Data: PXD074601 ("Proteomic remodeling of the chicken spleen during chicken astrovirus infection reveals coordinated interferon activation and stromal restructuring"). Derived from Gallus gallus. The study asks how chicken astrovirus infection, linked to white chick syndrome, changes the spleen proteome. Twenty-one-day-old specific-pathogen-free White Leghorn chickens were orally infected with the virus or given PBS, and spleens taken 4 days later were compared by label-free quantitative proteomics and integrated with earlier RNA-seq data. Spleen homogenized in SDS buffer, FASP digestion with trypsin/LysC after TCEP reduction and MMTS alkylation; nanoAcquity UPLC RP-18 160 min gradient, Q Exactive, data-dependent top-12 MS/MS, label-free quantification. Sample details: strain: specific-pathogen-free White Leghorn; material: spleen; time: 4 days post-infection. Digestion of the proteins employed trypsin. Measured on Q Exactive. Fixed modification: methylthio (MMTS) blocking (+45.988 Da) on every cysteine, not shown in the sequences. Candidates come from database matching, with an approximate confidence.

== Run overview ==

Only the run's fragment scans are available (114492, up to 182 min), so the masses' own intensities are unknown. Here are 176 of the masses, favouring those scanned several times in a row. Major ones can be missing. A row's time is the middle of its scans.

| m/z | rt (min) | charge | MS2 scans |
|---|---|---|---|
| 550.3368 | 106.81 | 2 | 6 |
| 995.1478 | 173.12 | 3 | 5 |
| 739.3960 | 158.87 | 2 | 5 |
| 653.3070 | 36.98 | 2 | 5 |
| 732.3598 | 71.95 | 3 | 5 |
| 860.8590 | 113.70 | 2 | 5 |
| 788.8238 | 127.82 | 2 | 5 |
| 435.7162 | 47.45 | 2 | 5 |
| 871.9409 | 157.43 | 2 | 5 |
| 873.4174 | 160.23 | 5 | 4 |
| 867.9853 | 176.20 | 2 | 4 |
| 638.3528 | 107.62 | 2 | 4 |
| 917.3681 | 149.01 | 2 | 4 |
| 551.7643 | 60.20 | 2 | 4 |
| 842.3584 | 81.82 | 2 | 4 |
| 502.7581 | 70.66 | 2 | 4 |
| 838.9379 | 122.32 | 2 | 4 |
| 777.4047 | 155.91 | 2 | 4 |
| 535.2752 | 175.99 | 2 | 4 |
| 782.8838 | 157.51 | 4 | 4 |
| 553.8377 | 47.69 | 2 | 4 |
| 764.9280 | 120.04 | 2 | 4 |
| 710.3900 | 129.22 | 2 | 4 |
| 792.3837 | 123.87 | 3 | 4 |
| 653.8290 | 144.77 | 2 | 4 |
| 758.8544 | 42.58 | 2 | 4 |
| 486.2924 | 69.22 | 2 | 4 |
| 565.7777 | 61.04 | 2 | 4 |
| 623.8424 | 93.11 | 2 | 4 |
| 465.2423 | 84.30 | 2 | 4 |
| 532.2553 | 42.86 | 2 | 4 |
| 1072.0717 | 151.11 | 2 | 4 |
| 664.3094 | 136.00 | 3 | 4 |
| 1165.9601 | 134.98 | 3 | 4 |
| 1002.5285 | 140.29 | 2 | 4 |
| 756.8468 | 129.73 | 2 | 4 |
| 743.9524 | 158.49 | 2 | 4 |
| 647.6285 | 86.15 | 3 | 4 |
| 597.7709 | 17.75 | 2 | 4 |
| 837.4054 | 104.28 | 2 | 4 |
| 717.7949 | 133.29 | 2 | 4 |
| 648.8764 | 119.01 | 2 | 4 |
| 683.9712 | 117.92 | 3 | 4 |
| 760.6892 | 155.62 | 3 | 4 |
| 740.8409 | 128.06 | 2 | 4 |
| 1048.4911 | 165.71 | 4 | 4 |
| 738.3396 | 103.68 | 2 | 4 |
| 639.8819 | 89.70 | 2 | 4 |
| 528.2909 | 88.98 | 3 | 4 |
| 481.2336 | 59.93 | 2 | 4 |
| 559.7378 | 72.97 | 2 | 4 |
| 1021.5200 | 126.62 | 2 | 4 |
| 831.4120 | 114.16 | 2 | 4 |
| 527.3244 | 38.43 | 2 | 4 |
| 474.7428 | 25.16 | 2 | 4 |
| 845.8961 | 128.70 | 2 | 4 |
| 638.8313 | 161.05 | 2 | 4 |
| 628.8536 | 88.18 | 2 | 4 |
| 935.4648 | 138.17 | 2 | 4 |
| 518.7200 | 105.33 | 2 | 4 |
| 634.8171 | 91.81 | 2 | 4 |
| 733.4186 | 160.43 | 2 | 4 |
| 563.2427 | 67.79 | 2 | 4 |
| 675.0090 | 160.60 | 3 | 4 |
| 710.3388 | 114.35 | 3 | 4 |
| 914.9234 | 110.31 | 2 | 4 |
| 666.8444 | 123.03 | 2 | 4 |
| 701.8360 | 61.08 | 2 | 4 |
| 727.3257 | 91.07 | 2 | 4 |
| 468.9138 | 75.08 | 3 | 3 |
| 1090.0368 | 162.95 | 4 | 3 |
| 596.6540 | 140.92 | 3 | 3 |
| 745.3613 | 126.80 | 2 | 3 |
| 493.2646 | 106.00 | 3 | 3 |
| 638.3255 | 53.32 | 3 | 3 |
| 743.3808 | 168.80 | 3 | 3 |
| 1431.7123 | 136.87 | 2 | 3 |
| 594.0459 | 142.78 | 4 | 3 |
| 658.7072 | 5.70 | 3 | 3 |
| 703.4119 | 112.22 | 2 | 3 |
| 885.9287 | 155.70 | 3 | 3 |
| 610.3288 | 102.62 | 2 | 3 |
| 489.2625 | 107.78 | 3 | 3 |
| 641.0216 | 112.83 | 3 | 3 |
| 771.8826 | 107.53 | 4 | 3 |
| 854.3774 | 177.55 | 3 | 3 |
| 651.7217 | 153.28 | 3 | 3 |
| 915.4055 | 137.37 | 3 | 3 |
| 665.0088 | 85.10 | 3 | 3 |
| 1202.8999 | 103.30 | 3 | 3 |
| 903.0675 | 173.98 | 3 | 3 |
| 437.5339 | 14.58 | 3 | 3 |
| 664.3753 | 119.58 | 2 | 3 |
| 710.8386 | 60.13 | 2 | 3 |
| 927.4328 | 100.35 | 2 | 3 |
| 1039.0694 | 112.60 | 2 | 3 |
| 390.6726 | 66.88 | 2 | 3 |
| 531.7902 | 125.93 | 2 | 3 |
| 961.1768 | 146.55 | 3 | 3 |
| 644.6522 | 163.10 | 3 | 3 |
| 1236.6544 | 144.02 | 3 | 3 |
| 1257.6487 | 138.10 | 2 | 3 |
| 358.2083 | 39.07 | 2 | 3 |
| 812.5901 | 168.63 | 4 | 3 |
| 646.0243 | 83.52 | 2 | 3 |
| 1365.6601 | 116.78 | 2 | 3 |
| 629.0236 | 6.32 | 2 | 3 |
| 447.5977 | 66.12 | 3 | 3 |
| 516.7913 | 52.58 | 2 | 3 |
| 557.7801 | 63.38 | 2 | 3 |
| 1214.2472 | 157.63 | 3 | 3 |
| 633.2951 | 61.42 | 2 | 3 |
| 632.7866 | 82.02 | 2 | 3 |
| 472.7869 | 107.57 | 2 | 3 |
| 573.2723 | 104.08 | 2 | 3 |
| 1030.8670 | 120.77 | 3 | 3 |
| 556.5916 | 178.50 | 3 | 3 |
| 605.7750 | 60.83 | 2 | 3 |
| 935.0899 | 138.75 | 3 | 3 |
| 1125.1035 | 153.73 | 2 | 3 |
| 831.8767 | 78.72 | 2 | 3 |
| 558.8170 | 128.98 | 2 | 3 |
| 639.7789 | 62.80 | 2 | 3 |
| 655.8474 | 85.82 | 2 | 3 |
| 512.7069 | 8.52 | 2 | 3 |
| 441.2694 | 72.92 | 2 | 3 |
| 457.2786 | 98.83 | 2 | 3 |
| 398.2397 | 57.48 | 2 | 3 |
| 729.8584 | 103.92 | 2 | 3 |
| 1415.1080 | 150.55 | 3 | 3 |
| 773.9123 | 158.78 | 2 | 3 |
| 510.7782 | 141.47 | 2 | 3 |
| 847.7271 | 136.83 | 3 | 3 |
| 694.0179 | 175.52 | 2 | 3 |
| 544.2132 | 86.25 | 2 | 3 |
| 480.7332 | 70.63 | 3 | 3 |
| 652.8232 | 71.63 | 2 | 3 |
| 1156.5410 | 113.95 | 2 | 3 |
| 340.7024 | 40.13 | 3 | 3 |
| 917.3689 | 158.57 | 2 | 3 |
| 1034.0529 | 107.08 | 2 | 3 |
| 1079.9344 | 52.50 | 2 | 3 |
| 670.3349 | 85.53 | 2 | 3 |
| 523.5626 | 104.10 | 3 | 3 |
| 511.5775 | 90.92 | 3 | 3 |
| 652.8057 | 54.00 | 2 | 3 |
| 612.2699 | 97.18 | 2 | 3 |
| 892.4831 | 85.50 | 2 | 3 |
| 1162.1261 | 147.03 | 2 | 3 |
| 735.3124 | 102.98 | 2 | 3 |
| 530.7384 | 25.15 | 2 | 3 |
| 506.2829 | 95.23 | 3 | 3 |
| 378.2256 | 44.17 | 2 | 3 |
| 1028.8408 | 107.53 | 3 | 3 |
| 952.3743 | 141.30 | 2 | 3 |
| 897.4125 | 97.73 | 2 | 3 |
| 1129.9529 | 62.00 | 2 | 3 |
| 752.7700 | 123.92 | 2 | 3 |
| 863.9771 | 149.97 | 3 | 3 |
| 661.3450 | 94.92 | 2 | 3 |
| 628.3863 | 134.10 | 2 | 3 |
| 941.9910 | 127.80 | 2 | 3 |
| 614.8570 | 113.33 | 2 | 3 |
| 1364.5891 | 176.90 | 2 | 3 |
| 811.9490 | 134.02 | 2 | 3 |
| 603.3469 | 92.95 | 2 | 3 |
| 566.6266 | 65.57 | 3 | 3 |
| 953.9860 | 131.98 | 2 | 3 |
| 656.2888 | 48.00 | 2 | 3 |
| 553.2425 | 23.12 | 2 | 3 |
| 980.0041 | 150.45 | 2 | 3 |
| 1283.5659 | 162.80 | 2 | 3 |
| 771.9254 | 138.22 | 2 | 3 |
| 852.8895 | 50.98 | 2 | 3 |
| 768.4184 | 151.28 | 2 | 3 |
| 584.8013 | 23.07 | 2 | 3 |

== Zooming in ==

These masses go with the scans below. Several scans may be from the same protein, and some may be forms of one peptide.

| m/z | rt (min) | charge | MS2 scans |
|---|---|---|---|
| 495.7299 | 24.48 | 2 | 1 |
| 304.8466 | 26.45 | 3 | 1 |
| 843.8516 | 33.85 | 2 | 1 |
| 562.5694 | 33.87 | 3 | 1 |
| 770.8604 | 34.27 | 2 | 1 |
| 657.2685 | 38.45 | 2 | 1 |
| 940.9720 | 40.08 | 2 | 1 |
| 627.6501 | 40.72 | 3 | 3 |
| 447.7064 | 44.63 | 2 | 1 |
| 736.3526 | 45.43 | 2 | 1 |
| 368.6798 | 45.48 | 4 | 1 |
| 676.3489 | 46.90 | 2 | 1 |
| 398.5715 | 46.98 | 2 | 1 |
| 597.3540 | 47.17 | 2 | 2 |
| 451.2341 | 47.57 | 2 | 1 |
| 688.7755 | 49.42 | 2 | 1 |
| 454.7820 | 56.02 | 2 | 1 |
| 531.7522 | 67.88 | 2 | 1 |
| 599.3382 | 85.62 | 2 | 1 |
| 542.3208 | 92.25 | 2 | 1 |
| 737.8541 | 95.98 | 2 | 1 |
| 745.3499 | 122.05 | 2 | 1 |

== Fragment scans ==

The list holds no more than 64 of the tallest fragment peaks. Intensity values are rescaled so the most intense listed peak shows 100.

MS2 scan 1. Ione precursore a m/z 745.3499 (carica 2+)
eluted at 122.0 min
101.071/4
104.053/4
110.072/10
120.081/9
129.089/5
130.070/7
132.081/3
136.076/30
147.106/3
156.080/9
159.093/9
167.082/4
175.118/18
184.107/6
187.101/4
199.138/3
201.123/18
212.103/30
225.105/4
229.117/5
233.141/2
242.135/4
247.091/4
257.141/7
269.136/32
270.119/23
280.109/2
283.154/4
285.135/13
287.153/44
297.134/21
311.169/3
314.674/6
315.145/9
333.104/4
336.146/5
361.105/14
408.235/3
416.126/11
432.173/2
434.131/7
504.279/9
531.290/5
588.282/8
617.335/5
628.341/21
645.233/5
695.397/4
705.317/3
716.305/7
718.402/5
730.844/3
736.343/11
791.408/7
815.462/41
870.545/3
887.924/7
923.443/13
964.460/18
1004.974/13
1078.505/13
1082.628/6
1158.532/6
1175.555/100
Peptide matches:
1) QWPNCPTISEIR: 0.99
Source protein: Cathepsin B (CTSB, P43233)
Assignments:
1175.56  y10
287.15  a2
815.46  y7
212.10  int. PN
297.13  b2-H2O
175.12  y1
201.12  int. IS
964.46  y8
1078.51  y9
736.34  prec-H2O(2+)
315.15  b2
504.28  y4
159.09  imm. W
588.28  y10(2+)
184.11  int. PN-CO
1158.53  y10-NH3
101.07  a1
408.24  y7(2+)

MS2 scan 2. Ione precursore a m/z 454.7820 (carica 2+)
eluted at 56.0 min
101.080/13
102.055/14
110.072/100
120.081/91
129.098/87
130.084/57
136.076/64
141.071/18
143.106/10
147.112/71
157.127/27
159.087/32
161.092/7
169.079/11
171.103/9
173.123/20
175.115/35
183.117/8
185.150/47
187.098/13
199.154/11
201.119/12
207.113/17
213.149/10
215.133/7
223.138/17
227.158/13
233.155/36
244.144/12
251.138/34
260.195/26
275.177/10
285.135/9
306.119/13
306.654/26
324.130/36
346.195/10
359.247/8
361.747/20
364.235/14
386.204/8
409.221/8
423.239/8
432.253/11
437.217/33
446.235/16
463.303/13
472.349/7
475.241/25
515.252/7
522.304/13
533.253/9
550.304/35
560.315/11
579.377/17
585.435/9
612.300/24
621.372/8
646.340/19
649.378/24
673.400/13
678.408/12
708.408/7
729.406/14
Peptide matches:
1) GEHLLVLK: 0.99
Source protein: Filamin (Q90WF1)
Assignments:
110.07  imm. H
147.11  y1
130.08  y1-NH3
324.13  b3
550.30  b5
437.22  b4
260.20  y2
649.38  b6
361.75  y6(2+)
102.06  imm. E
364.24  int. HLL
522.30  a5
463.30  int. HLLV
306.12  b3-H2O
585.44  y5
409.22  a4
621.37  a6
472.35  y4

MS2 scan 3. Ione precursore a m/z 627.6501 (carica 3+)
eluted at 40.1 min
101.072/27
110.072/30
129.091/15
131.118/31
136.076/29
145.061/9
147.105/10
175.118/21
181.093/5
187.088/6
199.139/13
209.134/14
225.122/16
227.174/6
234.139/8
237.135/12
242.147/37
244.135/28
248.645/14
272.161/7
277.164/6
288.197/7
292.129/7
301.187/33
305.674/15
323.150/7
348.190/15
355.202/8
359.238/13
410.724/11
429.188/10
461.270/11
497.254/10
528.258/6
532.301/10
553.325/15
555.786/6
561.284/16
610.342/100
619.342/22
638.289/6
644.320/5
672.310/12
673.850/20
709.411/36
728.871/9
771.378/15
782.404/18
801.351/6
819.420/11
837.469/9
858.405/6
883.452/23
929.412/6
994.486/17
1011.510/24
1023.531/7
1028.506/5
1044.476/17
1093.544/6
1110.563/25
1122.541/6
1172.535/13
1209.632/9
Peptide matches:
1) SGVYQHVSGEQVGGHAIR: 0.99
Source protein: Cathepsin B (CTSB, P43233)
Assignments:
610.34  y6
709.41  y7
110.07  imm. H
136.08  imm. Y
101.07  imm. Q
1110.56  y11
175.12  y1
673.85  y13(2+)
1044.48  b10
305.67  y6(2+)
771.38  b7
553.33  y5
359.24  y3
1172.54  b11
237.14  int. HV
672.31  b6
410.72  y8-NH3(2+)
429.19  int. YQH
1209.63  y12
728.87  y14-H2O(2+)
145.06  b2
837.47  y8
1023.53  y10
292.13  int. YQ
528.26  int. VYQH
277.16  y5(2+)
1093.54  y11-NH3
555.79  y11(2+)
858.41  b8
644.32  a6
Looks chimeric with: LQQTYSALNSK (2+, m/z 626.83): y3 348.19, y4 461.27, y6 619.34, y7 782.40, y8 883.45, y9 1011.51

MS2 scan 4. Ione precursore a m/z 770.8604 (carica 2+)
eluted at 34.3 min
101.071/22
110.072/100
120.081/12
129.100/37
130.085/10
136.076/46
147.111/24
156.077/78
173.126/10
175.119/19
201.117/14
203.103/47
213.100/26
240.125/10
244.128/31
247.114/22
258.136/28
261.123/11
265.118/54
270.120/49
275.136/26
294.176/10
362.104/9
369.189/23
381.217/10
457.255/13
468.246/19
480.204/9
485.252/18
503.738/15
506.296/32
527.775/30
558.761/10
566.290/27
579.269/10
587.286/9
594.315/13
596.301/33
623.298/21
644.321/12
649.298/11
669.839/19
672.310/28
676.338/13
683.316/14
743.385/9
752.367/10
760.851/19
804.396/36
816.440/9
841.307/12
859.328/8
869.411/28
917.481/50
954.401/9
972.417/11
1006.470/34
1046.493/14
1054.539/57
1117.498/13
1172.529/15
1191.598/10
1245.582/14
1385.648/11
Against scan 3, this peptide measures about 340.22 Da lighter. Recurring here: scan 3's b6 and b11. Shifted by that mass: scan 3's y5 to 213.10 (y2 here), y6 to 270.12 (y3 here), y7 to 369.19 (y4 here), y10 to 683.32 (y7 here), y12 to 869.41 (y9 here).
Peptide matches:
1) SGVYQHVSGEQVGGH: 0.99
Source protein: Cathepsin B (CTSB, P43233)
Assignments:
110.07  imm. H
156.08  y1
270.12  y3
136.08  imm. Y
1006.47  y10
244.13  b3
672.31  b6
869.41  y9
213.10  y2
369.19  y4
101.07  imm. Q
1172.53  b11
503.74  y10(2+)
683.32  y7
1117.50  y11-NH3
1385.65  b14
649.30  y12(2+)
558.76  y11-H2O(2+)

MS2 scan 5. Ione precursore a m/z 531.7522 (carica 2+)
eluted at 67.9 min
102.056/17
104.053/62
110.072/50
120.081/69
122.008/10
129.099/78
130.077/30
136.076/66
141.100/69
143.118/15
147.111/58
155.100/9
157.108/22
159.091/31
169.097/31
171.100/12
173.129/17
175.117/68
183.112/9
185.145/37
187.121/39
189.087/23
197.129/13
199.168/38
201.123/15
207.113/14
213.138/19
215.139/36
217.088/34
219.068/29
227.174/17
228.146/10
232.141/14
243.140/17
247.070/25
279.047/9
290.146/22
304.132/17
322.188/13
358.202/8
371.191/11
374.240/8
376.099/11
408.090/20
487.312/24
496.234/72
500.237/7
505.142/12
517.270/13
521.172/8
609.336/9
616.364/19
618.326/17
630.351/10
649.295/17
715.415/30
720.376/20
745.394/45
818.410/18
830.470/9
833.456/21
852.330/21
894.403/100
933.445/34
Peptide matches:
1) APCEELQVK: 0.99
Source protein: Filamin (Q90WF1)
Assignments:
894.40  y7
496.23  y8(2+)
141.10  a2
147.11  y1
745.39  y6
169.10  b2
408.09  int. CEE
616.36  y5
102.06  imm. E
505.14  int. PCEE
376.10  int. PCE
371.19  int. ELQ
374.24  y3
521.17  int. CEEL
500.24  int. EELQ

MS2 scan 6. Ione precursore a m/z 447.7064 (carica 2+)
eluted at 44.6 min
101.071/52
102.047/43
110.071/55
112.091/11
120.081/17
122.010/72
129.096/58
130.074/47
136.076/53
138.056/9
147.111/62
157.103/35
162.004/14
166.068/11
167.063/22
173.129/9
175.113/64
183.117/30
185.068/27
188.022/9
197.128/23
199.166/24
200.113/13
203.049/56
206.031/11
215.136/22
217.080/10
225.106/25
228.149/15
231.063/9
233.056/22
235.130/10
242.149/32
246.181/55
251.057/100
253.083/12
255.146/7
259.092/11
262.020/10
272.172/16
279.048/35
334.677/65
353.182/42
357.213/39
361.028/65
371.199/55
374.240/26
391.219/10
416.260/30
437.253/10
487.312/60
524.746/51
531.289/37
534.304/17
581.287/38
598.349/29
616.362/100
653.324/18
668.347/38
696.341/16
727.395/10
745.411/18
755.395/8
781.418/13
Against scan 5, the neutral mass is about 168.09 Da lighter. Shared peaks include scan 5's y1, y3, y5 and y6.
Peptide matches:
1) CEELQVK: 0.95
Source protein: Filamin (Q90WF1)
Assignments:
616.36  y5
251.06  a2
122.01  a1
147.11  y1
246.18  y2
101.07  imm. Q
357.21  y3-NH3
279.05  b2
598.35  y5-H2O
374.24  y3
745.41  y6
727.40  y6-H2O

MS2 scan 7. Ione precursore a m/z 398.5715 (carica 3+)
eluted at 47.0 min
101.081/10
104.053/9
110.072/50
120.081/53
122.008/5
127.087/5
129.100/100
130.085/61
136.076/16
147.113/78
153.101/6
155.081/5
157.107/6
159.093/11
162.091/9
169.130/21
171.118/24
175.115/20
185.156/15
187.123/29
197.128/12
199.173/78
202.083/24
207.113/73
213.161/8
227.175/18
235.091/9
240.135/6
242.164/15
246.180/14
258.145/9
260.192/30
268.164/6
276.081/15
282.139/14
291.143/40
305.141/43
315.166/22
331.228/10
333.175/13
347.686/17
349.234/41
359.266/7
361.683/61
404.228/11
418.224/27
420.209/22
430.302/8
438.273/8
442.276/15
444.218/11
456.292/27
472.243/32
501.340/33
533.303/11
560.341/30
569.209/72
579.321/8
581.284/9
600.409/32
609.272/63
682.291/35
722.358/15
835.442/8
Relative to scan 2, the neutral mass is about 285.14 Da heavier. Recurring here: that scan's y1. Moved by the same mass: scan 2's b3 to 609.27 (b5 here), b4 to 722.36 (b6 here), b5 to 835.44 (b7 here).
Peptide matches:
1) ERGEHLLVLK: 0.95
Source protein: Filamin (Q90WF1)
Assignments:
147.11  y1
609.27  b5
361.68  b6(2+)
130.09  y1-NH3
110.07  imm. H
305.14  b5(2+)
418.22  b7(2+)
722.36  b6
835.44  b7
359.27  y3

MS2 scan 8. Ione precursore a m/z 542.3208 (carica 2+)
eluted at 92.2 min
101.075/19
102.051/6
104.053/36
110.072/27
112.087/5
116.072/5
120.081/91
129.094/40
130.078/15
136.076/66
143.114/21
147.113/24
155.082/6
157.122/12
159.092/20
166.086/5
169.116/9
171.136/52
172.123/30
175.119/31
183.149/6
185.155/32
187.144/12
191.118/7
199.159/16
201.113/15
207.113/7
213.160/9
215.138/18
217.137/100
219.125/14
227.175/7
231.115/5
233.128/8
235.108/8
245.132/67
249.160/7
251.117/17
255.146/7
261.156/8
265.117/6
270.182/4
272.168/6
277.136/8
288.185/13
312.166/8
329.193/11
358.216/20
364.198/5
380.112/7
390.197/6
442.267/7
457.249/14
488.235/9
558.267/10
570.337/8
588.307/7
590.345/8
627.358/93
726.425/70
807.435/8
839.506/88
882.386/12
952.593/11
Peptide matches:
1) MLLVGIQGPR: 0.99
Source protein: Filamin (Q90WF1)
Assignments:
217.14  a2
627.36  y6
839.51  y8
726.43  y7
245.13  b2
104.05  imm. M
175.12  y1
358.22  b3
457.25  y4
952.59  y9
329.19  y3
213.16  int. LV
570.34  y5
312.17  y3-NH3
255.15  y2-NH3
227.18  int. LL
272.17  y2
155.08  int. GP
112.09  imm. R-NH3
270.18  int. LVG

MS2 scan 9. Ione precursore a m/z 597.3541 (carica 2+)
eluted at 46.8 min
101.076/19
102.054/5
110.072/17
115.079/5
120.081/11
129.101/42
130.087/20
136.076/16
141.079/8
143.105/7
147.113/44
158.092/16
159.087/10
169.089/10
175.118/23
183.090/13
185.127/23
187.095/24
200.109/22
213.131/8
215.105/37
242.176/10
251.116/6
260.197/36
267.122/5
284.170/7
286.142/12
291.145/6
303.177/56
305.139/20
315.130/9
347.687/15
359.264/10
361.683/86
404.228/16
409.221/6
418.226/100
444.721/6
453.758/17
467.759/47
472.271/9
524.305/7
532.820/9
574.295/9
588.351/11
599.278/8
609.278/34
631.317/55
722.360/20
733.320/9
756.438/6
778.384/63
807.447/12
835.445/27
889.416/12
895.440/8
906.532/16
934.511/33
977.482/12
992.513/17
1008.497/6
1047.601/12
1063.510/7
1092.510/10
The same neutral mass as scan 7, in a different charge state and at about the same time. Recurring here: scan 7's b5, b5(2+), b6, b6(2+), b7, b7(2+), y1 and y3.
Peptide matches:
1) ERGEHLLVLK: 0.85
2) REGEHLLVLK: 0.05
Source protein: Filamin (Q90WF1)
Assignments (top candidate):
418.23  b7(2+)
361.68  b6(2+)
467.76  b8(2+)
147.11  y1
129.10  y1-H2O
260.20  y2
609.28  b5
934.51  b8
835.45  b7
130.09  y1-NH3
722.36  b6
305.14  b5(2+)
110.07  imm. H
807.45  a7
1047.60  b9
588.35  prec-H2O(2+)
359.26  y3
524.31  b9(2+)
409.22  b7-H2O(2+)
102.05  a1
Looks chimeric with: VDAQFGGVDQR (2+, m/z 596.29): y1 175.12, b2 215.11, b3 286.14, y2 303.18, y5 574.30, y6 631.32, y7 778.38, y9 977.48, y10 1092.51

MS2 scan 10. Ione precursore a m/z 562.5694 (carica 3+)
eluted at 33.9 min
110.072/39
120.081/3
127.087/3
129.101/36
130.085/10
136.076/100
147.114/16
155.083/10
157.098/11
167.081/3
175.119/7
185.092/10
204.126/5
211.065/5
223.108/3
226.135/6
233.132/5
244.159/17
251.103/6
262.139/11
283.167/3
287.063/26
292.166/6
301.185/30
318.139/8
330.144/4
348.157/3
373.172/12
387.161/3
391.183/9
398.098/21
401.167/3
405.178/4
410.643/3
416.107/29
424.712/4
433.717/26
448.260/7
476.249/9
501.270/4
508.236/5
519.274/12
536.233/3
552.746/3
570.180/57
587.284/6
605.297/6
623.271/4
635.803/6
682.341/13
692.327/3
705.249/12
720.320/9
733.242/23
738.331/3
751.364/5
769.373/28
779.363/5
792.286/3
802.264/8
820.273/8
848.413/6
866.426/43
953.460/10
Peptide matches:
1) HCEPGYSPSYKEDK: 0.99
Source protein: Cathepsin B (CTSB, P43233)
Assignments:
136.08  imm. Y
570.18  b5
866.43  y7
110.07  imm. H
129.10  y1-H2O
416.11  b3
769.37  y6
433.72  y7(2+)
287.06  b2
733.24  b6
398.10  b3-H2O
147.11  y1
682.34  y5
519.27  y4
373.17  y3-H2O
705.25  a6
157.10  int. SP-CO
262.14  y2
953.46  y8
185.09  int. SP
155.08  int. PG
130.09  y1-NH3
720.32  int. PSYKED
391.18  y3
476.25  int. PSYK
820.27  b7
802.26  b7-H2O
251.10  int. YS
848.41  y7-H2O
292.17  int. YK
635.80  y11(2+)
605.30  int. PSYKE
751.36  y6-H2O
424.71  y7-H2O(2+)
330.14  int. YSP-H2O
501.27  y4-H2O
405.18  int. PGYS
223.11  int. YS-CO
348.16  int. YSP
127.09  int. PG-CO
536.23  int. YKED
167.08  int. SP-H2O
792.29  a7
410.64  b7(2+)

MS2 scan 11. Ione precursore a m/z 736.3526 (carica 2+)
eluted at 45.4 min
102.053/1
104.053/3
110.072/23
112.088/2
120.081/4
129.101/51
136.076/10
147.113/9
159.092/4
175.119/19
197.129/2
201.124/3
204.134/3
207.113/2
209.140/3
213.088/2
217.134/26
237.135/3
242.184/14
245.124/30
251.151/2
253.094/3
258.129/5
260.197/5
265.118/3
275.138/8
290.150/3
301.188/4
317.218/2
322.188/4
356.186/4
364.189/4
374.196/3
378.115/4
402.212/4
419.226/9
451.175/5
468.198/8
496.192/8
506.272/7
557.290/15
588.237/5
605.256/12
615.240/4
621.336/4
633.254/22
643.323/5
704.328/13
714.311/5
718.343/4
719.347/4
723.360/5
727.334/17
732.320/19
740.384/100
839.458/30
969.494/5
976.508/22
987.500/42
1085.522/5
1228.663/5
Peptide matches:
1) WGDHHVPHSPFR: 0.99
Source protein: Filamin (Q90WF1)
Assignments:
740.38  y6
839.46  y7
110.07  imm. H
633.25  b5
976.51  y8
732.32  b6
175.12  y1
557.29  y9(2+)
704.33  a6
605.26  a5
496.19  b4
468.20  a4
506.27  y4
723.36  y6-NH3
643.32  y5
714.31  b6-H2O
402.21  y3-NH3
120.08  imm. F
322.19  y2
159.09  imm. W
615.24  b5-H2O
374.20  int. HHV
237.14  int. HV
253.09  int. DH
209.14  int. HV-CO
197.13  int. VP
112.09  imm. R-NH3

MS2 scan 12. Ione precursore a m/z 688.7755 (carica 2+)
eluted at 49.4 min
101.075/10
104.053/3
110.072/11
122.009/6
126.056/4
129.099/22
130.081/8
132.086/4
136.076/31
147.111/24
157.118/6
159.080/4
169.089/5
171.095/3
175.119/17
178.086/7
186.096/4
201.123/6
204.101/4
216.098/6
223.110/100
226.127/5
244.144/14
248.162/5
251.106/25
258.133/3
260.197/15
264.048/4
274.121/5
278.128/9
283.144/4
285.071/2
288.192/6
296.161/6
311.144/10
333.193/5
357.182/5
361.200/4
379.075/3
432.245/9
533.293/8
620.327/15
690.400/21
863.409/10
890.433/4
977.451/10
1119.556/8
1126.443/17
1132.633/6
Peptide matches:
1) SYCNDQSTGDIK: 0.99
Source protein: Hypoxanthine-guanine phosphoribosyltransferase (HPRT1, Q9W719)
Assignments:
223.11  a2
136.08  imm. Y
251.11  b2
147.11  y1
1126.44  y10
620.33  y6
260.20  y2
863.41  y8
977.45  y9
432.25  y4
533.29  y5
216.10  int. QS
264.05  int. CN
379.08  int. CND

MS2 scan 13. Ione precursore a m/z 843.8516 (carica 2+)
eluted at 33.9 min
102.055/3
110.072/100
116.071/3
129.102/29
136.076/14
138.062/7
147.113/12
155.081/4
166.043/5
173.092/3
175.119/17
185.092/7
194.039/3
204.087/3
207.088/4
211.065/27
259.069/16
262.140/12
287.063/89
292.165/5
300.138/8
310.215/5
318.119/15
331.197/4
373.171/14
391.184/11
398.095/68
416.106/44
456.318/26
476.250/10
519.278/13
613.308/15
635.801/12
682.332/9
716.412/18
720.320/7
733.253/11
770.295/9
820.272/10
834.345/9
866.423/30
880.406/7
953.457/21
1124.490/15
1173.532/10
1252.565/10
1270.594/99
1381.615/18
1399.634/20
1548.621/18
Peptide matches:
1) HCEPGYSPSYKEDK picked at isotope +1: 0.99
Source protein: Cathepsin B (CTSB, P43233)
Assignments:
110.07  imm. H
1270.59  y11
287.06  b2
398.10  b3-H2O
416.11  b3
866.42  y7
129.10  y1-H2O
953.46  y8
1399.63  y12
1548.62  y13
1381.62  y12-H2O
259.07  a2
373.17  y3-H2O
136.08  imm. Y
519.28  y4
262.14  y2
147.11  y1
635.80  y11(2+)
391.18  y3
820.27  b7
476.25  int. PSYK
1173.53  y10
770.30  b13(2+)
834.35  prec-H2O(2+)
185.09  int. SP
720.32  int. PSYKED
292.17  int. YK
155.08  int. PG
102.06  imm. E

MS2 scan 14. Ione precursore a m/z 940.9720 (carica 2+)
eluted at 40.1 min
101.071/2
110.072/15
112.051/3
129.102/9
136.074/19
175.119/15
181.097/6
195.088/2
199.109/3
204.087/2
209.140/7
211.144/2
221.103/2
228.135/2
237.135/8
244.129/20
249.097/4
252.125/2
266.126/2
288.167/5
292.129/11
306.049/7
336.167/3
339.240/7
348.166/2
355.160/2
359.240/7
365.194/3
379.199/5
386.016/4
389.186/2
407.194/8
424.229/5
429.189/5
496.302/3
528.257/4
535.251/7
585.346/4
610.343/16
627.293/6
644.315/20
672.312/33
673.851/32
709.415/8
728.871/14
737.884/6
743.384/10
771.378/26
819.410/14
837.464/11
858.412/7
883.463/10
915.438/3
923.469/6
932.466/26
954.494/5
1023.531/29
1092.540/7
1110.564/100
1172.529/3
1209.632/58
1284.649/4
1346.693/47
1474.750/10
The same neutral mass as scan 3, at another charge and at about the same time. Shared peaks include scan 3's y3, y6, y7, y8, y10, y11, y12 and y13(2+).
Peptide matches:
1) SGVYQHVSGEQVGGHAIR: 0.99
Source protein: Cathepsin B (CTSB, P43233)
Assignments:
1110.56  y11
1209.63  y12
1346.69  y13
672.31  b6
673.85  y13(2+)
1023.53  y10
932.47  prec-NH3(2+)
771.38  b7
244.13  b3
644.32  a6
136.07  imm. Y
610.34  y6
110.07  imm. H
175.12  y1
728.87  y14-H2O(2+)
819.41  y15(2+)
292.13  int. YQ
837.46  y8
1474.75  y14
743.38  a7
407.19  b4
237.14  int. HV
709.42  y7
359.24  y3
535.25  b5
858.41  b8
209.14  int. HV-CO
737.88  y14(2+)
627.29  b12-H2O(2+)
429.19  int. YQH
379.20  a4
528.26  int. VYQH
1172.53  b11
496.30  y4
915.44  b9
365.19  int. QHV
266.13  int. QH
101.07  imm. Q
228.14  int. QV
195.09  int. GH
389.19  b4-H2O

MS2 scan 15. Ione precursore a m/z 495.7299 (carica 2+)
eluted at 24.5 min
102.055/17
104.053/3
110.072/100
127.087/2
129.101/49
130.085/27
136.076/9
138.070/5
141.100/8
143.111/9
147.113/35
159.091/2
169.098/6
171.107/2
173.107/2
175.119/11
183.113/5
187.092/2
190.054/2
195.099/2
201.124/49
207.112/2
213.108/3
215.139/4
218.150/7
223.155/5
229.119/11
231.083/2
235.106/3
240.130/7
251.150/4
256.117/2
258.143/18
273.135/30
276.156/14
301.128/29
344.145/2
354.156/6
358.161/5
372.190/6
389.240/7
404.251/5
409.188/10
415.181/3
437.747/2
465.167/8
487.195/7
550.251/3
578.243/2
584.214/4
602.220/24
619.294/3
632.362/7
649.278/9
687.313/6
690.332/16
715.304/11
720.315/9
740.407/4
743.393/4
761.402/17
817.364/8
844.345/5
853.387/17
Peptide matches:
1) HYADDLEK: 0.99
Source protein: Hypoxanthine-guanine phosphoribosyltransferase (HPRT1, Q9W719)
Assignments:
110.07  imm. H
129.10  y1-H2O
147.11  y1
273.14  a2
301.13  b2
130.09  y1-NH3
602.22  b5
258.14  y2-H2O
102.06  imm. E
853.39  y7
690.33  y6
276.16  y2
715.30  b6
136.08  imm. Y
487.20  b4
389.24  y3
687.31  a6
354.16  b3-H2O
844.35  b7
584.21  b5-H2O
415.18  int. ADDL
235.11  int. YA
619.29  y5
207.11  int. YA-CO
344.15  int. DDL
Looks chimeric with: DLEEVKEK (2+, m/z 495.26): b2 229.12, b3 358.16, y3 404.25, y5 632.36, y6 761.40

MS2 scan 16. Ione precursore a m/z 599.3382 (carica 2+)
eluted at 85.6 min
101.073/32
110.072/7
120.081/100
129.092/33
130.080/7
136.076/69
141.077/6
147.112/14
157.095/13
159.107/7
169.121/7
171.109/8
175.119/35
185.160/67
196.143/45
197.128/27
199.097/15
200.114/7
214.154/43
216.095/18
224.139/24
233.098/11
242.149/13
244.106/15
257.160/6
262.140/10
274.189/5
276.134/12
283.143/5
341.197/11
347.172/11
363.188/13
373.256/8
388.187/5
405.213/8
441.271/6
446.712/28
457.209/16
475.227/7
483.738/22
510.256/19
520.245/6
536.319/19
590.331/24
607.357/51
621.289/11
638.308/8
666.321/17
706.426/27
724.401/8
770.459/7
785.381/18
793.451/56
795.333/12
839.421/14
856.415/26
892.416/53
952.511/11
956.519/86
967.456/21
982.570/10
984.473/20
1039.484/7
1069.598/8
Peptide matches:
1) QLYSVAYVVR: 0.90
Source protein: Filamin (Q90WF1)
Assignments:
956.52  y8
136.08  imm. Y
793.45  y7
607.36  y5
214.15  a2
175.12  y1
101.07  a1
706.43  y6
590.33  prec-H2O(2+)
224.14  b2-H2O
536.32  y4
242.15  b2
405.21  b3
1069.60  y9
373.26  y3
257.16  y2-NH3
388.19  b3-NH3
274.19  y2
Looks chimeric with: LVQAFQFTDK (2+, m/z 598.82): y1 147.11, y2 262.14, y3 363.19, y4 510.26, y6 785.38, y7 856.42, y8 984.47

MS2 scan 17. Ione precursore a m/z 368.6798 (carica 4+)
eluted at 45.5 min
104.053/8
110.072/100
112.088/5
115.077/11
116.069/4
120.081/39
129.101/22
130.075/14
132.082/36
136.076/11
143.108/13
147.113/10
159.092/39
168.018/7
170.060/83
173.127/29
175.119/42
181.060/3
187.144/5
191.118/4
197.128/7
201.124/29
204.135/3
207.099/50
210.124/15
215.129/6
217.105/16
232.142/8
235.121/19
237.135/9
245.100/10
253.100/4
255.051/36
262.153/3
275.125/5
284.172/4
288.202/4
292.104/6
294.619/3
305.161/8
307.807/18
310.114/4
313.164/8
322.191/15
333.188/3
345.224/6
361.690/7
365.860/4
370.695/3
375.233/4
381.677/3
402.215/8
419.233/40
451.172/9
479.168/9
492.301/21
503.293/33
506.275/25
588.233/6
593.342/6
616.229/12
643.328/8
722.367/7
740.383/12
The same neutral mass as scan 11, at another charge and at about the same time. Recurring here: that scan's y1, y2, y4, y5 and y6.
Peptide matches:
1) WGDHHVPHSPFR: 0.99
Source protein: Filamin (Q90WF1)
Assignments:
110.07  imm. H
175.12  y1
419.23  y3
159.09  imm. W
120.08  imm. F
506.28  y4
322.19  y2
210.12  y3(2+)
740.38  y6
643.33  y5
402.22  y3-NH3
313.16  y5-H2O(2+)
305.16  y2-NH3
722.37  y6-H2O
361.69  y6-H2O(2+)
112.09  imm. R-NH3
310.11  int. GDH
370.70  y6(2+)

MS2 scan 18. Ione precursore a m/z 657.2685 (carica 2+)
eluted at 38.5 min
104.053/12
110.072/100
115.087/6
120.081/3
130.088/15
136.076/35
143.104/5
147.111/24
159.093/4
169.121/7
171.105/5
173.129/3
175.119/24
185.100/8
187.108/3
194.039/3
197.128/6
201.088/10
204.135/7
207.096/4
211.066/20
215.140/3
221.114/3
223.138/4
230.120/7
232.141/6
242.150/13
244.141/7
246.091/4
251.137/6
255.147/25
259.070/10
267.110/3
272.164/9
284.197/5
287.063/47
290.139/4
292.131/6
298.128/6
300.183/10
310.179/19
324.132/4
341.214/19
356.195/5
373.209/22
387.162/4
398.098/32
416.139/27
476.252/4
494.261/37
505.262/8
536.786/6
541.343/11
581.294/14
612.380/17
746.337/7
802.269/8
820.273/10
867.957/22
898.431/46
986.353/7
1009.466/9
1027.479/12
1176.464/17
Relative to scan 10, the neutral mass is about 372.16 Da lighter. Shared peaks include that scan's b2, b7 and y1. Moved by the same mass: scan 10's y5 to 310.18 (y2 here), y7 to 494.26 (y4 here), y8 to 581.29 (y5 here).
Peptide matches:
1) HCEPGYSPSYK: 0.99
Source protein: Cathepsin B (CTSB, P43233)
Assignments:
110.07  imm. H
287.06  b2
898.43  y8
494.26  y4
136.08  imm. Y
398.10  b3-H2O
147.11  y1
310.18  y2
1176.46  y10
130.09  y1-NH3
581.29  y5
1027.48  y9
820.27  b7
259.07  a2
1009.47  y9-H2O
802.27  b7-H2O
986.35  b9-H2O
476.25  y4-H2O

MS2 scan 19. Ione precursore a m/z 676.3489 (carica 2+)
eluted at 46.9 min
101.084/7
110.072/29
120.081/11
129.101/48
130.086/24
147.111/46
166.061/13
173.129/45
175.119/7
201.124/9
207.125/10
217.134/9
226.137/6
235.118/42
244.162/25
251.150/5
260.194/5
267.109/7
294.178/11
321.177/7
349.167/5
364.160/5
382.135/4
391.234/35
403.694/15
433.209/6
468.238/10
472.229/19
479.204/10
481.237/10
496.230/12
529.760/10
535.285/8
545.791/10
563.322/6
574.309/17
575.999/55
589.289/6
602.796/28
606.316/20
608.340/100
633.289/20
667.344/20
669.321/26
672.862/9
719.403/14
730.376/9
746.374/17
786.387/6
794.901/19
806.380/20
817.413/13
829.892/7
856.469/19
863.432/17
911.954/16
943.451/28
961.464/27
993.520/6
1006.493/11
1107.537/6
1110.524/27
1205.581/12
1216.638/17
Peptide matches:
1) FGGPHHIAGSPFK: 0.99
Source protein: Filamin (Q90WF1)
Assignments:
129.10  y1-H2O
147.11  y1
391.23  y3
110.07  imm. H
943.45  b10-H2O
961.46  b10
130.09  y1-NH3
633.29  b6
667.34  prec-H2O(2+)
606.32  y6
856.47  y8
472.23  b10-H2O(2+)
574.31  y11(2+)
746.37  b7
719.40  y7
817.41  b8
1205.58  b12
496.23  b5
294.18  y2
120.08  imm. F
481.24  b10(2+)
545.79  y10(2+)
529.76  b11(2+)
535.29  y5
993.52  y9
589.29  y6-NH3

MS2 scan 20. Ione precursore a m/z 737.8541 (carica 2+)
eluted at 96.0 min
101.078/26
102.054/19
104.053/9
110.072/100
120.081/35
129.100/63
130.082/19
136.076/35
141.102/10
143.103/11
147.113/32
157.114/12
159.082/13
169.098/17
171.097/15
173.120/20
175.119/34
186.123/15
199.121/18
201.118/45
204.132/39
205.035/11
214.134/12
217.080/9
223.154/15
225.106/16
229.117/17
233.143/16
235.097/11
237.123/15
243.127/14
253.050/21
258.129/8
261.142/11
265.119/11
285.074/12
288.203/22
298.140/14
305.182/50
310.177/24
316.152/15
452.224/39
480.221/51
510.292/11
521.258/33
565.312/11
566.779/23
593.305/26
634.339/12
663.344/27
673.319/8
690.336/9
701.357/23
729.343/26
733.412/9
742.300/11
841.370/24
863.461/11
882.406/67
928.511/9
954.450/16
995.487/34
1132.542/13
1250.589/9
Peptide matches:
1) DLNHICVISETGK: 0.99
Source protein: Hypoxanthine-guanine phosphoribosyltransferase (HPRT1, Q9W719)
Assignments:
110.07  imm. H
882.41  y8
480.22  b4
305.18  y3
452.22  a4
204.13  y2
995.49  y9
521.26  y5
147.11  y1
729.34  prec-NH3(2+)
593.31  b5
841.37  b7
566.78  y10(2+)
102.05  imm. E
229.12  b2
954.45  b8
186.12  y2-H2O
1132.54  y10
634.34  y6
565.31  a5
742.30  b6
217.08  int. SE
733.41  y7

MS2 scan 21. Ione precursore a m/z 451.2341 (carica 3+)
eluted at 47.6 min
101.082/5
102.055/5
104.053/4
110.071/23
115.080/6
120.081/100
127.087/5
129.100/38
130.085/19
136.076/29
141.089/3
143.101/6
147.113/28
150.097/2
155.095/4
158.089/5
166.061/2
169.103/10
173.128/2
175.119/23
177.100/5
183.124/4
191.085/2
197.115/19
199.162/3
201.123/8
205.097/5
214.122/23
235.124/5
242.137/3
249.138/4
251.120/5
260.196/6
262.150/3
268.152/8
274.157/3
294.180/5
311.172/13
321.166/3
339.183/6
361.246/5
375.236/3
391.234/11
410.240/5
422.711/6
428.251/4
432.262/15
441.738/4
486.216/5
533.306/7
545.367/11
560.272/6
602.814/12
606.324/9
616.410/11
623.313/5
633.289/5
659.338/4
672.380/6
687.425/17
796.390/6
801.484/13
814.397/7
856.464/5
The same neutral mass as scan 19, at another charge. Recurring here: scan 19's b6, y1, y2, y3, y6 and y8.
Peptide matches:
1) FGGPHHIAGSPFK: 0.99
Source protein: Filamin (Q90WF1)
Assignments:
120.08  imm. F
147.11  y1
110.07  imm. H
130.09  y1-NH3
602.81  y12(2+)
391.23  y3
606.32  y6
633.29  b6
856.46  y8
177.10  a2
294.18  y2
205.10  b2

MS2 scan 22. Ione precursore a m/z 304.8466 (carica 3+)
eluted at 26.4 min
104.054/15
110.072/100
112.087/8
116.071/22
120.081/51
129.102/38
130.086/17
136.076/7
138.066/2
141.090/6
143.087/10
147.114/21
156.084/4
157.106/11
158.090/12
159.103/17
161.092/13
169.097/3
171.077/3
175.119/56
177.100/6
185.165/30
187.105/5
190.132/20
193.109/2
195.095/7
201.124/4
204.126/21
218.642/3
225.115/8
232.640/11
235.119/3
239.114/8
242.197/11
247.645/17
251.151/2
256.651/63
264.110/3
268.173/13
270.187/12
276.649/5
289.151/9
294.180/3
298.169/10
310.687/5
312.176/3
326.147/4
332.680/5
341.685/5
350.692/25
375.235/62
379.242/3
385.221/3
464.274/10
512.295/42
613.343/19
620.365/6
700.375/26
Peptide matches:
1) LVSTHSLR: 0.99
Source protein: Filamin (Q90WF1)
Assignments:
110.07  imm. H
256.65  y4(2+)
375.24  y3
175.12  y1
512.30  y4
185.17  a2
700.38  y6
350.69  y6(2+)
613.34  y5
247.65  y4-H2O(2+)
158.09  y1-NH3
298.17  y5-H2O(2+)
112.09  imm. R-NH3
239.11  int. TH
341.69  y6-H2O(2+)
326.15  int. STH
201.12  int. SL

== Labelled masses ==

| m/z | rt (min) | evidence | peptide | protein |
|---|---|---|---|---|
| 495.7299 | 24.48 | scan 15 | HYADDLEK | HPRT1 |
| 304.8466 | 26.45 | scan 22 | LVSTHSLR | Filamin (Q90WF1) |
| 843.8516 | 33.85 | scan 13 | HCEPGYSPSYKEDK picked at isotope +1 | CTSB |
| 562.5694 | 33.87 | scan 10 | HCEPGYSPSYKEDK | CTSB |
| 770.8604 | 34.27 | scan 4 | SGVYQHVSGEQVGGH | CTSB |
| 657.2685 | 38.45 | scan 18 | HCEPGYSPSYK | CTSB |
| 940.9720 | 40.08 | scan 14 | SGVYQHVSGEQVGGHAIR | CTSB |
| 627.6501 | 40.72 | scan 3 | SGVYQHVSGEQVGGHAIR | CTSB |
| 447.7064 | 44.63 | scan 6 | CEELQVK | Filamin (Q90WF1) |
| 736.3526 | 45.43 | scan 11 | WGDHHVPHSPFR | Filamin (Q90WF1) |
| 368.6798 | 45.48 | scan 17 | WGDHHVPHSPFR | Filamin (Q90WF1) |
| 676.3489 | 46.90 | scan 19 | FGGPHHIAGSPFK | Filamin (Q90WF1) |
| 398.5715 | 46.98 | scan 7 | ERGEHLLVLK | Filamin (Q90WF1) |
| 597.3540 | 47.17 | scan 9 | ERGEHLLVLK | Filamin (Q90WF1) |
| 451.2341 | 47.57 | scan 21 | FGGPHHIAGSPFK | Filamin (Q90WF1) |
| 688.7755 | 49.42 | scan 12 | SYCNDQSTGDIK | HPRT1 |
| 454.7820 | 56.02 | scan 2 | GEHLLVLK | Filamin (Q90WF1) |
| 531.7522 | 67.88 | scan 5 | APCEELQVK | Filamin (Q90WF1) |
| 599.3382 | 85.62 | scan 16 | QLYSVAYVVR | Filamin (Q90WF1) |
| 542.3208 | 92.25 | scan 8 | MLLVGIQGPR | Filamin (Q90WF1) |
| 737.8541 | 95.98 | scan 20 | DLNHICVISETGK | HPRT1 |
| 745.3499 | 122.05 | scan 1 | QWPNCPTISEIR | CTSB |

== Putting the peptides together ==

- Scans 1, 3, 4, 10, 13, 14 and 18: 5 peptides of Cathepsin B (CTSB, P43233). These scans cover residues 89-100, 211-224 and 265-282 of its 340 residues.
- Scans 2, 5, 6, 7, 8, 9, 11, 16, 17, 19, 21 and 22: 9 peptides of Filamin (Q90WF1). These scans cover residues 2450-2462, 2470-2477, 2552-2570 and 2575-2606 of its 2610 residues.
- Scans 12, 15 and 20: 3 peptides of Hypoxanthine-guanine phosphoribosyltransferase (HPRT1, Q9W719). These scans cover residues 27-34, 104-115 and 201-213 of its 218 residues.